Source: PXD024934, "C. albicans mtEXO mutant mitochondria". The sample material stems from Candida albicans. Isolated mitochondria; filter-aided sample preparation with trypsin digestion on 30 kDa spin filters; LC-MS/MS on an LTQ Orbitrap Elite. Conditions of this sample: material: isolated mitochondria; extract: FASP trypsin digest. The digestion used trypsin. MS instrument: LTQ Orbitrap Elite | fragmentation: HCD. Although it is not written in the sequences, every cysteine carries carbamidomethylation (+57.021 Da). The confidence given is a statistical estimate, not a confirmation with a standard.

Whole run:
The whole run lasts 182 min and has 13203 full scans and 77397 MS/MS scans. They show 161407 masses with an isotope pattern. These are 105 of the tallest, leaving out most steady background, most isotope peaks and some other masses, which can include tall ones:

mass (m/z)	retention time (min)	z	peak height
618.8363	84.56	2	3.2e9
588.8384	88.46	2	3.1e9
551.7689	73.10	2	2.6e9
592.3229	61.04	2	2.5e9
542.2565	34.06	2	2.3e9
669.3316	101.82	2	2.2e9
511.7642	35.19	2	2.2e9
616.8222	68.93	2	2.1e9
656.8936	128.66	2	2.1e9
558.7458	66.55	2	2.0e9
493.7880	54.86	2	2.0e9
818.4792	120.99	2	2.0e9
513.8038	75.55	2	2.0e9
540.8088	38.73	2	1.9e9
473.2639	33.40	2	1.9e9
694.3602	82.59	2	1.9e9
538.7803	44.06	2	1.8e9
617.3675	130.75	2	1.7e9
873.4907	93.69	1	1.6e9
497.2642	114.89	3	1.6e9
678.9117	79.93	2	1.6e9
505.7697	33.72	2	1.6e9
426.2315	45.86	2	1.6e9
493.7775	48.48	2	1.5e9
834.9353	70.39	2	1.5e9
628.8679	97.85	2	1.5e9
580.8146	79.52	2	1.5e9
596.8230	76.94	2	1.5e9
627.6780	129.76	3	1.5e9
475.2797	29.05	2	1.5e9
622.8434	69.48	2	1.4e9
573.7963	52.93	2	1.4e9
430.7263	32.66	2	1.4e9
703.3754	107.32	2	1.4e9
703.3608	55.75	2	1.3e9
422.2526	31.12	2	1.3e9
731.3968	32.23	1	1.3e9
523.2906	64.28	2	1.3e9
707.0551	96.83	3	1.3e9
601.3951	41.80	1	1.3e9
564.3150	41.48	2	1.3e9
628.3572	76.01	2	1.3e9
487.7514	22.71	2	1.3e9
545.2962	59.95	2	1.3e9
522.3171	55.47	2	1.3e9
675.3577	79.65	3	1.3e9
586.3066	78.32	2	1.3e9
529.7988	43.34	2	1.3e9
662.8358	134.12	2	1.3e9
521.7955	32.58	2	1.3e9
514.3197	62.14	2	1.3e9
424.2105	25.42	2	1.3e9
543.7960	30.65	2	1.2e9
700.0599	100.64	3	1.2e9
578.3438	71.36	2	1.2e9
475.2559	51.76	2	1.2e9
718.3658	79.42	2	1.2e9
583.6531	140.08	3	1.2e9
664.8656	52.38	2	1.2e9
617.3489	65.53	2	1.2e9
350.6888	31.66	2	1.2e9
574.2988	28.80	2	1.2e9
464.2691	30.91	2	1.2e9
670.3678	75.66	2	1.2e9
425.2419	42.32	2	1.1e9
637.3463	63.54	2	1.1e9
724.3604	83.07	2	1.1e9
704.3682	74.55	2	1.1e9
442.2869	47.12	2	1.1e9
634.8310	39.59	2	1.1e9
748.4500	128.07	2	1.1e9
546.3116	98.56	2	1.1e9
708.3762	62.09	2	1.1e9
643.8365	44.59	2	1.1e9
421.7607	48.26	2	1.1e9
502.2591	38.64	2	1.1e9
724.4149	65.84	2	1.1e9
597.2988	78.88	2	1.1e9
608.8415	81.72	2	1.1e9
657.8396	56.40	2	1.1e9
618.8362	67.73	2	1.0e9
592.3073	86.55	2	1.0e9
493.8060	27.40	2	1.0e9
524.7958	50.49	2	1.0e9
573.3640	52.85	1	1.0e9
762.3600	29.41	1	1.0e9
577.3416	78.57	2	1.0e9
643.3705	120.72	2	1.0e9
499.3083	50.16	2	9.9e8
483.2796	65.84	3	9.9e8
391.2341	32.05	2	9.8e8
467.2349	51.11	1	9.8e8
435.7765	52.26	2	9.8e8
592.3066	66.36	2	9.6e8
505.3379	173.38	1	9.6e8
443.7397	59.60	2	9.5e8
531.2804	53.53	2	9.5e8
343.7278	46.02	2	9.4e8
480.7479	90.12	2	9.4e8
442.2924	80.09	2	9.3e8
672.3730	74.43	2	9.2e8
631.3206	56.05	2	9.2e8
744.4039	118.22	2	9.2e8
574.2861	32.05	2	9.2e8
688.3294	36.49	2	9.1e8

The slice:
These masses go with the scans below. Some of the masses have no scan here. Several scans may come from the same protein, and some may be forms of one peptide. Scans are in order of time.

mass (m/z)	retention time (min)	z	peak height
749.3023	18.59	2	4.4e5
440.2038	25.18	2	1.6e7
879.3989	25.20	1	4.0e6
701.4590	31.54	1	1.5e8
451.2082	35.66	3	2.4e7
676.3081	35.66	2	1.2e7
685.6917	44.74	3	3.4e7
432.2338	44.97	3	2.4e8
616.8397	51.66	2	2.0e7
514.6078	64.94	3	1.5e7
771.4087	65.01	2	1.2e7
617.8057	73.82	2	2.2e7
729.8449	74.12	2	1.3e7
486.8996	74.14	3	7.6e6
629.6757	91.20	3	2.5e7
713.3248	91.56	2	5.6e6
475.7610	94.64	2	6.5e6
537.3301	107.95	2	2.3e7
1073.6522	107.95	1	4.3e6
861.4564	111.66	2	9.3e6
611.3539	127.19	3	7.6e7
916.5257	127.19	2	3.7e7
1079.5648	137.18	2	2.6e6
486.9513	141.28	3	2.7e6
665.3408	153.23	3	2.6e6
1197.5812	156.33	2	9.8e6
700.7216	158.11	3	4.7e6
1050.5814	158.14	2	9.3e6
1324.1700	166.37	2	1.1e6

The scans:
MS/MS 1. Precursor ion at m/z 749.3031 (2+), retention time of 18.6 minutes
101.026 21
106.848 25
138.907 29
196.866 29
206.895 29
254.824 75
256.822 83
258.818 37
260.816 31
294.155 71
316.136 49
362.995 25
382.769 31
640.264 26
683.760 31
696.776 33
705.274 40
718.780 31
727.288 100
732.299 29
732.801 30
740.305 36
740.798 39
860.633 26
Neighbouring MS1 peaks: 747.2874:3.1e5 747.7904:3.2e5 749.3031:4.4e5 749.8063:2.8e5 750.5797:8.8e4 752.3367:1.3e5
Plausible peptides: no reliable match

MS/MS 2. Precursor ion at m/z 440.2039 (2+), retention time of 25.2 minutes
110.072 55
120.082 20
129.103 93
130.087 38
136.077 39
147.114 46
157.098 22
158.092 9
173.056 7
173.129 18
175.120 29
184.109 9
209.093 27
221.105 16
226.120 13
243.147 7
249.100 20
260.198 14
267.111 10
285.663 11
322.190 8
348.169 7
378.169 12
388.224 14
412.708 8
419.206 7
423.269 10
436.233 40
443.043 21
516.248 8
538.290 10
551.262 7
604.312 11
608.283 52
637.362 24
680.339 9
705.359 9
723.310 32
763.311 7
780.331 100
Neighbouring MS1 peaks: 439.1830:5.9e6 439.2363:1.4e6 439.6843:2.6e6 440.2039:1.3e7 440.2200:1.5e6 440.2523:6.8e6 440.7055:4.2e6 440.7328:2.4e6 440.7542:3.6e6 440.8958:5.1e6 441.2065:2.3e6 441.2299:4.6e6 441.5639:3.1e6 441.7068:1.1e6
Plausible peptides:
#1 VGDGDNFR (confidence 99%)
Source protein: Probable endonuclease LCL3 (LCL3, Q5AKW3)
Annotation: y1+ (175.120), y2+ (322.190), y3+ (436.233), y4+ (551.262), y5+ (608.283), y6+ (723.310), y7+ (780.331), b2+ (157.098), y1-NH3+ (158.092), y3-NH3+ (419.206), y7-NH3+ (763.311), a2+ (129.103), internal GD (173.056), imm F (120.082)

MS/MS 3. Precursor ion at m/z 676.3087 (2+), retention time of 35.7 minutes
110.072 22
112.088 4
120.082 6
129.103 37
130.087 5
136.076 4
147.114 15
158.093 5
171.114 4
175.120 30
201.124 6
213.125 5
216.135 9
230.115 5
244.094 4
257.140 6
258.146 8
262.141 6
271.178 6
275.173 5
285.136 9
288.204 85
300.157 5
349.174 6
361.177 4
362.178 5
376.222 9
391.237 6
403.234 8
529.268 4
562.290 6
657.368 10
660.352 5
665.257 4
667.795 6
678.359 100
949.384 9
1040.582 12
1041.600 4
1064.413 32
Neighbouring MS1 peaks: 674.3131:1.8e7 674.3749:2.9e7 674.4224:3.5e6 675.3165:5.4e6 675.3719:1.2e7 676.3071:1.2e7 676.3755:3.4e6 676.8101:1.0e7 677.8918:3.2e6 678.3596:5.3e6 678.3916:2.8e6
Plausible peptides:
#1 HFDRDYDDLR (confidence 90%)
Source protein: Phospholipid/glycerol acyltransferase domain-containing protein (CAALFM_C209070CA, A0A1D8PIC6)
Annotation: y1+ (175.120), y2+ (288.204), y3+ (403.234), b2+ (285.136), b7+ (949.384), b8+ (1064.413), y1-NH3+ (158.093), y2-NH3+ (271.178), a2+ (257.140), precursor-NH3++ (667.795), imm H (110.072), imm R-NH3 (112.088), imm F (120.082), imm Y (136.076)

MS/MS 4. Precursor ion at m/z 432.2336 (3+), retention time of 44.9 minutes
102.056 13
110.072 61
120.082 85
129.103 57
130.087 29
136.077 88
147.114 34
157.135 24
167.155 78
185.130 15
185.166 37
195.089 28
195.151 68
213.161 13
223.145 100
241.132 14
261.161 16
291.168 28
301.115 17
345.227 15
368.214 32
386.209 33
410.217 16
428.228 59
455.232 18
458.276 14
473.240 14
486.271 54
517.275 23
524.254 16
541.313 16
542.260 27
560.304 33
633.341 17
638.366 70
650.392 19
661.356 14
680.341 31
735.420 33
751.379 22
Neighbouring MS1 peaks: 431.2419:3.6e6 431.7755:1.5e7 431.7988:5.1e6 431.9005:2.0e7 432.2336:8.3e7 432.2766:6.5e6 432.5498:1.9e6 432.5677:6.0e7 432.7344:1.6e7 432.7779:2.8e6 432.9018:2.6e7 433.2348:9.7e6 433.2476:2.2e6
Plausible peptides: unassigned

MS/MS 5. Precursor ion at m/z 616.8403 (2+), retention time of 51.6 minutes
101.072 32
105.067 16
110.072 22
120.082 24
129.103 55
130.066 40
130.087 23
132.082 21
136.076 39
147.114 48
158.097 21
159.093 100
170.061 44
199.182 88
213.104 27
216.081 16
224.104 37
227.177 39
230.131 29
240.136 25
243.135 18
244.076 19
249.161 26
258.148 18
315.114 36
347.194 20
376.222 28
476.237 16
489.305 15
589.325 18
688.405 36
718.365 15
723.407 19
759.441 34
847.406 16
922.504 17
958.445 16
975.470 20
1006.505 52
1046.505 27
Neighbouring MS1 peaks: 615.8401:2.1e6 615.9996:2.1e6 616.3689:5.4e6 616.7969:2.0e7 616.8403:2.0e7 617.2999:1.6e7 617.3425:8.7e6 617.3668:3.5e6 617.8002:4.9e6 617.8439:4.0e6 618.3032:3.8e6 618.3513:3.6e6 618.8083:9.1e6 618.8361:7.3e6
Plausible peptides:
#1 ILSCAGAAIGTAK (confidence 99%)
Source protein: V-type proton ATPase proteolipid subunit (VMA11, Q5AH00)
Annotation: y1+ (147.114), y4+ (376.222), y5+ (489.305), y8+ (688.405), y9+ (759.441), y11+ (1006.505), b2+ (227.177), y1-H2O+ (129.103), y1-NH3+ (130.087), a2+ (199.182)

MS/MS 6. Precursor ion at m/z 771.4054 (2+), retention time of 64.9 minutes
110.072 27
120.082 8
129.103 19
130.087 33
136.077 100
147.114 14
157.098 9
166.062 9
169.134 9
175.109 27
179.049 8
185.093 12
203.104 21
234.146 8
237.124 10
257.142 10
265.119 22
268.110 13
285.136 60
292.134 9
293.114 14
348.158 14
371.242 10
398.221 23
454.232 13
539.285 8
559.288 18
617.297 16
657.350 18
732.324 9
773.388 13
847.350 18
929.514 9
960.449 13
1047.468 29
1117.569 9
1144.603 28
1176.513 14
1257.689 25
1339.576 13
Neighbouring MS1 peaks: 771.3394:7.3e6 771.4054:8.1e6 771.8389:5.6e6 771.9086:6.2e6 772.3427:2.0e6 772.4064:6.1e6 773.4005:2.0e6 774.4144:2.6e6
Plausible peptides:
#1 LDPVHDQVVFGTSK (confidence 90%)
Source protein: CWH43-like N-terminal domain-containing protein (CAALFM_C402720CA, A0A1D8PLM4)
Annotation: y1+ (147.114), y2+ (234.146), y5+ (539.285), y10+ (1117.569), y10++ (559.288), y12++ (657.350), y1-H2O+ (129.103), y1-NH3+ (130.087), imm H (110.072), imm F (120.082)
Further peaks fit a co-eluting peptide: TTYESIDDYGSYK (2+, m/z 771.34): b2+ (203.104), y4+ (454.232), y5+ (617.297), y6+ (732.324), y7+ (847.350), y9+ (1047.468), y10+ (1176.513), y11+ (1339.576)

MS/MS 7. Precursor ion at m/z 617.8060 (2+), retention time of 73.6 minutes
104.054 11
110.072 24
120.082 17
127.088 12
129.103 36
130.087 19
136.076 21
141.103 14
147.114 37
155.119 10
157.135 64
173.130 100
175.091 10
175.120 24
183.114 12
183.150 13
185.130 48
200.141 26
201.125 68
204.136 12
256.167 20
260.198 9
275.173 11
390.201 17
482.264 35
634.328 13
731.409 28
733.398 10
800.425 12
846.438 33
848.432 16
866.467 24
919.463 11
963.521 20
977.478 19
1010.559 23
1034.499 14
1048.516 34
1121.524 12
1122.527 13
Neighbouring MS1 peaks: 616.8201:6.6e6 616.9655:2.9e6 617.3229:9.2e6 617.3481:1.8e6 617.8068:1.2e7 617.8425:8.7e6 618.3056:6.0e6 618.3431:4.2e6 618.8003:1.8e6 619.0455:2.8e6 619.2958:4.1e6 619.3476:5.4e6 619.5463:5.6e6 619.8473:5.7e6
Plausible peptides:
#1 LSDADVDQMIK (confidence 99%)
Source protein: Calmodulin (CMD1, P23286)
Annotation: y1+ (147.114), y2+ (260.198), y5+ (634.328), y6+ (733.398), y7+ (848.432), y8+ (919.463), y9+ (1034.499), y10+ (1121.524), b2+ (201.125), y1-H2O+ (129.103), y1-NH3+ (130.087), b2-H2O+ (183.114), a2+ (173.130), imm M (104.054), y10+ isotope (1122.527)

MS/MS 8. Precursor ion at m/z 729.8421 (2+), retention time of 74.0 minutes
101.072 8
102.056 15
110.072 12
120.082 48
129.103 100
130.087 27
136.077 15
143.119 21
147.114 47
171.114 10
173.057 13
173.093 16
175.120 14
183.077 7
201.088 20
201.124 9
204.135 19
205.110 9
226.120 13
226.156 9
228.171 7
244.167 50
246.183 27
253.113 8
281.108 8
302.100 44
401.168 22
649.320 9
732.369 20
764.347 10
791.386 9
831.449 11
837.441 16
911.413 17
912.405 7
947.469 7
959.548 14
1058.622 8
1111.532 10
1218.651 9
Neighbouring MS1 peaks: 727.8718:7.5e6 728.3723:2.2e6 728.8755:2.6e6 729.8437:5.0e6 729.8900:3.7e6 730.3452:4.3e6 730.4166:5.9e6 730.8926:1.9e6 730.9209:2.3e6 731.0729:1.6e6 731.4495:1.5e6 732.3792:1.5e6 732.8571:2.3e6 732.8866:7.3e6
Plausible peptides:
#1 EAFSLFDKDSDGK (confidence 99%)
Source protein: Calmodulin (CMD1, P23286)
Annotation: y1+ (147.114), y2+ (204.135), y6+ (649.320), y7+ (764.347), y8+ (911.413), y10+ (1111.532), b2+ (201.088), y1-H2O+ (129.103), y1-NH3+ (130.087), b2-H2O+ (183.077), a1+ (102.056), a2+ (173.093), imm F (120.082)
Further peaks fit a co-eluting peptide: DGEVVKIEVEDVK (2+, m/z 729.89): b2+ (173.057), y2+ (246.183), b3+ (302.100), b4+ (401.168), y7+ (831.449), y8+ (959.548), y9+ (1058.622)

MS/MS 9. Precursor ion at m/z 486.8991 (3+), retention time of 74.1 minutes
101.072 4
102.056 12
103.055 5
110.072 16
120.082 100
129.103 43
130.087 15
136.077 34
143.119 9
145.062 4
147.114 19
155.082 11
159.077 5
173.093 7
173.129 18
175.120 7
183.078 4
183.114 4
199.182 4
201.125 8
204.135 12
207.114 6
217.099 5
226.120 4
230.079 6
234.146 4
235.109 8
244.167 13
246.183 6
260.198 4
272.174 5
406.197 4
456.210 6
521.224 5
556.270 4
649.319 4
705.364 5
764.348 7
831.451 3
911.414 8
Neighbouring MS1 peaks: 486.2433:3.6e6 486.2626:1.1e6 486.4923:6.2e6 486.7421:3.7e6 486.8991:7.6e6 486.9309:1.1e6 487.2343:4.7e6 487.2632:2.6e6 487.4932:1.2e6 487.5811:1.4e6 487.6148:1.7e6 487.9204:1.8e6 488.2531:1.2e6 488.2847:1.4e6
The same neutral mass as scan 8, at another charge and at about the same time. The peaks in common include that scan's y1+, y2+, y6+, y7+ and y8+.
Plausible peptides:
#1 EAFSLFDKDSDGK (confidence 99%)
Source protein: Calmodulin (CMD1, P23286)
Annotation: y1+ (147.114), y2+ (204.135), y4+ (406.197), y5+ (521.224), y6+ (649.319), y7+ (764.348), y8+ (911.414), y8++ (456.210), y10++ (556.270), y1-H2O+ (129.103), y1-NH3+ (130.087), b2-H2O+ (183.078), a1+ (102.056), a2+ (173.093), internal SL-CO (173.129), internal SL-H2O (183.114), internal SL (201.125), internal FS-CO (207.114), internal FS-H2O (217.099), internal FS (235.109), imm F (120.082)

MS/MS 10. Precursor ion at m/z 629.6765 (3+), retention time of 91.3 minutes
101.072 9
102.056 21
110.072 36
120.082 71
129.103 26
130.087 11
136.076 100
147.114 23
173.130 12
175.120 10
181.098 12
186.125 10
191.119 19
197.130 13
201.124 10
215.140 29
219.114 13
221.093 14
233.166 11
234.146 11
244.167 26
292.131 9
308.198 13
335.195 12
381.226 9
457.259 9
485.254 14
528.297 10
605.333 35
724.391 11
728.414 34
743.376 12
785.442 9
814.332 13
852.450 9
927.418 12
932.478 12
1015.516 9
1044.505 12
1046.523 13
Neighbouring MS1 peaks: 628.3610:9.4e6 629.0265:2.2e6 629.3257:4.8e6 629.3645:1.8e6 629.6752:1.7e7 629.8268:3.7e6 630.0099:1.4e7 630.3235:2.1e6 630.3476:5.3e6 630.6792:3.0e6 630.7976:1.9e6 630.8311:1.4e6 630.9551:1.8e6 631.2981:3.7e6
Plausible peptides:
#1 PPIPAEPTENISIFHPK (confidence 99%)
Source protein: Probable endonuclease LCL3 (LCL3, Q5AKW3)
Annotation: y1+ (147.114), y2+ (244.167), y3+ (381.226), y3++ (191.119), y4+ (528.297), y6+ (728.414), b3+ (308.198), b6+ (605.333), b9+ (932.478), b10+ (1046.523), y1-H2O+ (129.103), y1-NH3+ (130.087), internal IS-CO (173.130), internal IS (201.124), internal SIFH (485.254), imm E (102.056), imm H (110.072), imm F (120.082)

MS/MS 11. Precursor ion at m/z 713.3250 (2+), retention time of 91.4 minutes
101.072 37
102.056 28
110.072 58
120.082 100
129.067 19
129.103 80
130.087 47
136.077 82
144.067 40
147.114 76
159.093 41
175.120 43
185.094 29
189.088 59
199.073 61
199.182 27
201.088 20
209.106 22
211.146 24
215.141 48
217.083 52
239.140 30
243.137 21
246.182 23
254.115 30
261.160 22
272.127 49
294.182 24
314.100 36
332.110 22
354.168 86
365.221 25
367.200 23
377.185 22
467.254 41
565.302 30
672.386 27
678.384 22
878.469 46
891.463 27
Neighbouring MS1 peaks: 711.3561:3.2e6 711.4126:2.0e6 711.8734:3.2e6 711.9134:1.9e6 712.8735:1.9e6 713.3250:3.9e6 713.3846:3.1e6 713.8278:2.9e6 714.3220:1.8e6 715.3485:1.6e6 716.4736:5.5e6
Plausible peptides:
#1 DTDSEAEIAEAFK (confidence 99%)
Source protein: Calmodulin (CMD1, P23286)
Annotation: y1+ (147.114), y2+ (294.182), y3+ (365.221), y5+ (565.302), y6+ (678.384), y8+ (878.469), b2+ (217.083), b3+ (332.110), y1-H2O+ (129.103), y1-NH3+ (130.087), b2-H2O+ (199.073), b3-H2O+ (314.100), a2+ (189.088), internal AEA-H2O (254.115), internal AEA (272.127), imm E (102.056), imm F (120.082)

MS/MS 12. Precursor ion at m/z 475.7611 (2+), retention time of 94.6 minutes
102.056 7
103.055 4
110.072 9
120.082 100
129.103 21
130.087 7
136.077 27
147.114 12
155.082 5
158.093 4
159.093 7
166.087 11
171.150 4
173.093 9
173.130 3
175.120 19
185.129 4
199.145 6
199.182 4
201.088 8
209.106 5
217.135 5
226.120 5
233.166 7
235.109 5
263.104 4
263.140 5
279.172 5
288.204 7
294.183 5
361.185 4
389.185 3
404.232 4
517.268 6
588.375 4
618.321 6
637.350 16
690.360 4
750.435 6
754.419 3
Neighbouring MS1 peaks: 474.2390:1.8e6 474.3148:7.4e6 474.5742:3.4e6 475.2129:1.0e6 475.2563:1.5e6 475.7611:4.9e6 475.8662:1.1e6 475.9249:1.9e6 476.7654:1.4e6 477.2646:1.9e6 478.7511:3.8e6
Plausible peptides:
#1 EALYWLR (confidence 95%)
Source protein: Probable endonuclease LCL3 (LCL3, Q5AKW3)
Annotation: y1+ (175.120), y2+ (288.204), y4+ (637.350), y5+ (750.435), b2+ (201.088), y1-NH3+ (158.093), a1+ (102.056), a2+ (173.093), imm Y (136.077), imm W (159.093)

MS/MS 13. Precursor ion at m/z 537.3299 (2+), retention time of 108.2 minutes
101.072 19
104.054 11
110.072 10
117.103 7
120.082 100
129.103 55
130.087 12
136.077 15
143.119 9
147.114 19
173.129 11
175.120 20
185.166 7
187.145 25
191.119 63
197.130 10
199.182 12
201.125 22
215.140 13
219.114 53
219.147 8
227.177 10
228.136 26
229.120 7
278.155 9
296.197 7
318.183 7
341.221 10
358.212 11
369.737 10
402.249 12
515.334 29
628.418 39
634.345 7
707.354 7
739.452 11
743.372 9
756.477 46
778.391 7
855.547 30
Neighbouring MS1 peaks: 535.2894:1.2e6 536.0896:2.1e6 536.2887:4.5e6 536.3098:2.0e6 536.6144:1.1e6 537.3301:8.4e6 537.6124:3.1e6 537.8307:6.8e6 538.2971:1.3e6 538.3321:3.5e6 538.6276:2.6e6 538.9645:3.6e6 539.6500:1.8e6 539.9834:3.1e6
Plausible peptides:
#1 AFVQILNIR (confidence 99%)
Source protein: Phospholipid/glycerol acyltransferase domain-containing protein (CAALFM_C209070CA, A0A1D8PIC6)
Annotation: y1+ (175.120), y3+ (402.249), y4+ (515.334), y5+ (628.418), y6+ (756.477), y7+ (855.547), b2+ (219.114), b3+ (318.183), y6-NH3+ (739.452), a2+ (191.119), internal IL-CO (199.182), internal IL (227.177), internal VQ (228.136), internal VQI (341.221), imm Q (101.072), imm F (120.082)

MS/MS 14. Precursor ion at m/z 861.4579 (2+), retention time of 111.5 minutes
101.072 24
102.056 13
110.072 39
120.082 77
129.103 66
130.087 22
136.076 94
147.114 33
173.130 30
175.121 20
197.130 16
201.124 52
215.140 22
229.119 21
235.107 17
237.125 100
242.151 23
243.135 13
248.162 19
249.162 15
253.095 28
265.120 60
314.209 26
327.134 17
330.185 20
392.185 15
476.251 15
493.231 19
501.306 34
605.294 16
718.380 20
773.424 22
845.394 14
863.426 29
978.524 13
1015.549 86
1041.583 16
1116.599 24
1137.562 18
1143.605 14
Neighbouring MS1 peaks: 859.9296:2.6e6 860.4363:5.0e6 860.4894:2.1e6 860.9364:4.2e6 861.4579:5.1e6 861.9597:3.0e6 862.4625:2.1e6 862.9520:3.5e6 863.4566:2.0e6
Plausible peptides:
#1 TYLDLTPSIIENNTK (confidence 99%)
Source protein: Probable endonuclease LCL3 (LCL3, Q5AKW3)
Annotation: y1+ (147.114), y2+ (248.162), y4+ (476.251), y5+ (605.294), y6+ (718.380), y9+ (1015.549), y10+ (1116.599), b2+ (265.120), b4+ (493.231), y1-H2O+ (129.103), y1-NH3+ (130.087), a2+ (237.125), internal SI-CO (173.130), internal LT-H2O (197.130), internal SI (201.124), internal LT (215.140), internal LD (229.119), internal IE (243.135), internal SII (314.209), internal YLD (392.185), imm E (102.056), imm Y (136.076)

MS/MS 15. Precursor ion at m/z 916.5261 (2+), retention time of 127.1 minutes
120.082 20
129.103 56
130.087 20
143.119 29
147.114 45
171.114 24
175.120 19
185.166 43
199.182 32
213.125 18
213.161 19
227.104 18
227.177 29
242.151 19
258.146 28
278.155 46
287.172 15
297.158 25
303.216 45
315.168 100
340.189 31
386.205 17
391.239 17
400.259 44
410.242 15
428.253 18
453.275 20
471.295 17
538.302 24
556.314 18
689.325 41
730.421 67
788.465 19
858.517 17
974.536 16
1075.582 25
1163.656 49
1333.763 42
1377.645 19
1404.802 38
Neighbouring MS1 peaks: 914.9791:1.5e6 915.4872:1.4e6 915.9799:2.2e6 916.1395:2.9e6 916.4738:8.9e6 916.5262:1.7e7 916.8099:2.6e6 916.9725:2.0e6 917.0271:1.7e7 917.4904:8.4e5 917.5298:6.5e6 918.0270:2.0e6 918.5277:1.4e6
Plausible peptides:
#1 SGIGIAGIGTFKPELIMK (confidence 99%)
Source protein: V-type proton ATPase proteolipid subunit (VMA11, Q5AH00)
Annotation: y1+ (147.114), y2+ (278.155), y3+ (391.239), y6+ (730.421), y7+ (858.517), y10+ (1163.656), y12+ (1333.763), y13+ (1404.802), b3+ (258.146), b4+ (315.168), b5+ (428.253), b7+ (556.314), b11+ (974.536), y1-H2O+ (129.103), y1-NH3+ (130.087), b4-H2O+ (297.158), b5-H2O+ (410.242), b7-H2O+ (538.302), a4+ (287.172), a5+ (400.259), internal GI-CO (143.119), internal GI (171.114), internal LI-CO (199.182), internal PE (227.104), internal LI (227.177), internal GIA (242.151), internal PEL (340.189), internal PELI (453.275), imm F (120.082)

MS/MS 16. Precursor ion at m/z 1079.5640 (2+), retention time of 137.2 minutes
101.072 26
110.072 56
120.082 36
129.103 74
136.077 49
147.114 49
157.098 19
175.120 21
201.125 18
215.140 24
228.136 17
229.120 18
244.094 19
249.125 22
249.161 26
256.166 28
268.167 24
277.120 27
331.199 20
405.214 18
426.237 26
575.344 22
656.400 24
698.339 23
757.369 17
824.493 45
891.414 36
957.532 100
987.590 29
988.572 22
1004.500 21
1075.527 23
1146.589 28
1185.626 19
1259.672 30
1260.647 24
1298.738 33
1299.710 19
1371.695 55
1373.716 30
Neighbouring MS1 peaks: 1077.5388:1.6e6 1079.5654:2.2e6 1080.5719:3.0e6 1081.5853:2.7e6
Plausible peptides: no confident match

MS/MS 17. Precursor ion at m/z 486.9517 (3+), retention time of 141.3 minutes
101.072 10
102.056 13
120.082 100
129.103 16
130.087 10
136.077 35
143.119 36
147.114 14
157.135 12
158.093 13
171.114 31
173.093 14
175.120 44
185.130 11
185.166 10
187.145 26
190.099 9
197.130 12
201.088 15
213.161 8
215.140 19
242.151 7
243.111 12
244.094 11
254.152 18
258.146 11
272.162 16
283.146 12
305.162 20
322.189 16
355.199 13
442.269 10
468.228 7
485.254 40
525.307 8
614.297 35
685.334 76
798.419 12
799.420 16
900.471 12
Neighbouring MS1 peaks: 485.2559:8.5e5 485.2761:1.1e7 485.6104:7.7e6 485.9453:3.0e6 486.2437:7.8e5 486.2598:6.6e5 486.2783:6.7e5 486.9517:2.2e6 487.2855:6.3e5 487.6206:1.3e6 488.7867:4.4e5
Plausible peptides:
#1 VLNQFLDQLLQK (confidence 60%)
Source protein: Phospholipid/glycerol acyltransferase domain-containing protein (CAALFM_C209070CA, A0A1D8PIC6), if the peptide is right
Annotation: y1+ (147.114), b2+ (213.161), y1-H2O+ (129.103), y1-NH3+ (130.087), y2-NH3+ (258.146), a2+ (185.166), imm Q (101.072), imm F (120.082)

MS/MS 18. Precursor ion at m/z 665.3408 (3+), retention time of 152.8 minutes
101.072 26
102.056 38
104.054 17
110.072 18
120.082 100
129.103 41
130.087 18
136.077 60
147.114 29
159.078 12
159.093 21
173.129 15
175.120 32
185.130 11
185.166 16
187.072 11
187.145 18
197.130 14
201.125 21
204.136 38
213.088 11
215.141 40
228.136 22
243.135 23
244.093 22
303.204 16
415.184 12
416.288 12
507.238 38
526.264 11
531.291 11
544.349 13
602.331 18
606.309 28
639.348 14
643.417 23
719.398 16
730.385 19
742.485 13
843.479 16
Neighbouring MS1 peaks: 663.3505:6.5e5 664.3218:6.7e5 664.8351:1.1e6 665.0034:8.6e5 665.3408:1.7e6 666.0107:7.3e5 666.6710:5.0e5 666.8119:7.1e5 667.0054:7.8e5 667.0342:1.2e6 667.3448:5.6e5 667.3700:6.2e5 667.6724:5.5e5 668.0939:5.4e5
Plausible peptides: unknown

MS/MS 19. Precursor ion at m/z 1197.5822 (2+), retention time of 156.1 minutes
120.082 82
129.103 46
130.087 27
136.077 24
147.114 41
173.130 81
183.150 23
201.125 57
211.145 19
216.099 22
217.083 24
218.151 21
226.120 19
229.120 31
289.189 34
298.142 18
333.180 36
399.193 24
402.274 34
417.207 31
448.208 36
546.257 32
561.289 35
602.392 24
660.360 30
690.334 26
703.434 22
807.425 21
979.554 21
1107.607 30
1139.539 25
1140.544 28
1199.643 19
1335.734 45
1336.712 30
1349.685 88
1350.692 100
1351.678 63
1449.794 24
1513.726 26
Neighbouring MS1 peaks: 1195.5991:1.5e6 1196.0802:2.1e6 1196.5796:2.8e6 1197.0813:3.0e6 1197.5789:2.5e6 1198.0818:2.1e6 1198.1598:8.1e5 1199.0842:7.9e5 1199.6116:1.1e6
Plausible peptides:
#1 EADTNNDGEIDIQEFTSLLAAK (confidence 90%)
Source protein: Calmodulin (CMD1, P23286)
Annotation: y1+ (147.114), y2+ (218.151), y3+ (289.189), y4+ (402.274), y6+ (602.392), y7+ (703.434), y9+ (979.554), y10+ (1107.607), y12+ (1335.734), y1-H2O+ (129.103), y1-NH3+ (130.087), y2-NH3+ (201.125), imm F (120.082)
Further peaks fit a co-eluting peptide: TVESFVESYPISNMFVIDGEK (2+, m/z 1196.08): y3+ (333.180), y4+ (448.208), y5+ (561.289), y6+ (660.360), y7+ (807.425), b10+ (1139.539), y12+ (1349.685)

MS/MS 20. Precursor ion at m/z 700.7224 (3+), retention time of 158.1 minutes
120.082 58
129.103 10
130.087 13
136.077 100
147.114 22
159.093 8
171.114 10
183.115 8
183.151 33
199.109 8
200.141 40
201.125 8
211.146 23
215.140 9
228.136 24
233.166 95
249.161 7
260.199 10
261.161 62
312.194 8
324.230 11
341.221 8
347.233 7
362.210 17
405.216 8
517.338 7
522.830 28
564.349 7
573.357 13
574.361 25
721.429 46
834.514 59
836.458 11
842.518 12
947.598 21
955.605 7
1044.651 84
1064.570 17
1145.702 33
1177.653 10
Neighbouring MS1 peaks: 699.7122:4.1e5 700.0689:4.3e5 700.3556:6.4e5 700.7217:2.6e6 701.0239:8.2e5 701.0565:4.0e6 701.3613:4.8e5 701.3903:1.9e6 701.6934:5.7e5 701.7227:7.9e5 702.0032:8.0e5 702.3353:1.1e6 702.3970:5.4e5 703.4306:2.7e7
Plausible peptides:
#1 QYLVSDLYYLNNLQLIK (confidence 90%)
Source protein: Phospholipid/glycerol acyltransferase domain-containing protein (CAALFM_C209070CA, A0A1D8PIC6)
Annotation: y1+ (147.114), y2+ (260.199), y7+ (842.518), y8+ (955.605), b3+ (405.216), y1-H2O+ (129.103), y1-NH3+ (130.087), imm Y (136.077)

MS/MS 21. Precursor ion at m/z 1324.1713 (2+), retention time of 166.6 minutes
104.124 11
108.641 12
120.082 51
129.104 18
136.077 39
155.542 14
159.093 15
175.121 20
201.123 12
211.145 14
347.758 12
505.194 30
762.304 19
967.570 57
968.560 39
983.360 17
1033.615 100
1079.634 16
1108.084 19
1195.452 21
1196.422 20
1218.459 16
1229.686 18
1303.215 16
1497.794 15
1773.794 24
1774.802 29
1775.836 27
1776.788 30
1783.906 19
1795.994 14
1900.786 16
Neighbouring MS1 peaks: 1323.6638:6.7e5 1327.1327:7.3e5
Plausible peptides: unidentified

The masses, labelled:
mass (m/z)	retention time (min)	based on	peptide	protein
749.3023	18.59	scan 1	not assigned	-
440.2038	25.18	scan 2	VGDGDNFR	LCL3
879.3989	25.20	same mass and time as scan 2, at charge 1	VGDGDNFR	LCL3
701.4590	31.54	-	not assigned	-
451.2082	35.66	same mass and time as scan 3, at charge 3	HFDRDYDDLR	Phospholipid/glycerol acyltransferase domain-containing protein (A0A1D8PIC6)
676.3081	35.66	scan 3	HFDRDYDDLR	Phospholipid/glycerol acyltransferase domain-containing protein (A0A1D8PIC6)
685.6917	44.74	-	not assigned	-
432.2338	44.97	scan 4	not assigned	-
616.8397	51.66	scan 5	ILSCAGAAIGTAK	VMA11
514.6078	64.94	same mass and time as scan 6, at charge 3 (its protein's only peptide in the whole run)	LDPVHDQVVFGTSK	CWH43-like N-terminal domain-containing protein (A0A1D8PLM4) (rests on one peptide)
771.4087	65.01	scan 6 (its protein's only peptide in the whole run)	LDPVHDQVVFGTSK	CWH43-like N-terminal domain-containing protein (A0A1D8PLM4) (rests on one peptide)
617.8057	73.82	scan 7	LSDADVDQMIK	CMD1
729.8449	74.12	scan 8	EAFSLFDKDSDGK	CMD1
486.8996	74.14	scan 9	EAFSLFDKDSDGK	CMD1
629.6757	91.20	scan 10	PPIPAEPTENISIFHPK	LCL3
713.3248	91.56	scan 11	DTDSEAEIAEAFK	CMD1
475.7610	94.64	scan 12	EALYWLR	LCL3
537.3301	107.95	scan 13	AFVQILNIR	Phospholipid/glycerol acyltransferase domain-containing protein (A0A1D8PIC6)
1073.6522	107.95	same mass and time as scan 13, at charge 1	AFVQILNIR	Phospholipid/glycerol acyltransferase domain-containing protein (A0A1D8PIC6)
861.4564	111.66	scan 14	TYLDLTPSIIENNTK	LCL3
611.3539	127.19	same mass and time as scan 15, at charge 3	SGIGIAGIGTFKPELIMK	VMA11
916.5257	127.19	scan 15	SGIGIAGIGTFKPELIMK	VMA11
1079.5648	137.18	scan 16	not assigned	-
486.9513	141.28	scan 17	VLNQFLDQLLQK (uncertain)	Phospholipid/glycerol acyltransferase domain-containing protein (A0A1D8PIC6), if the peptide is right
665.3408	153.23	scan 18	not assigned	-
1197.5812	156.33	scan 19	EADTNNDGEIDIQEFTSLLAAK	CMD1
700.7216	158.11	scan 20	QYLVSDLYYLNNLQLIK	Phospholipid/glycerol acyltransferase domain-containing protein (A0A1D8PIC6)
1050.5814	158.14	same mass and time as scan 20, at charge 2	QYLVSDLYYLNNLQLIK	Phospholipid/glycerol acyltransferase domain-containing protein (A0A1D8PIC6)
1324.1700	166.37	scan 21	not assigned	-

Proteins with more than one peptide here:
- Scans 2, 10, 12 and 14: 4 peptides of Probable endonuclease LCL3 (LCL3, Q5AKW3). These scans cover residues 2-18, 46-60, 68-75 and 130-136 of its 235 residues.
- Scans 3, 13 and 20: 3 peptides of Phospholipid/glycerol acyltransferase domain-containing protein (CAALFM_C209070CA, A0A1D8PIC6). These scans cover residues 716-732, 742-750 and 789-798 of its 803 residues. Scan 17 may belong here too.
- Scans 5 and 15: 2 peptides of V-type proton ATPase proteolipid subunit (VMA11, Q5AH00). These scans cover residues 27-57 of its 163 residues.
- Scans 7, 8, 9, 11 and 19: 4 peptides of Calmodulin (CMD1, P23286). These scans cover residues 15-27, 79-91 and 117-149 of its 149 residues.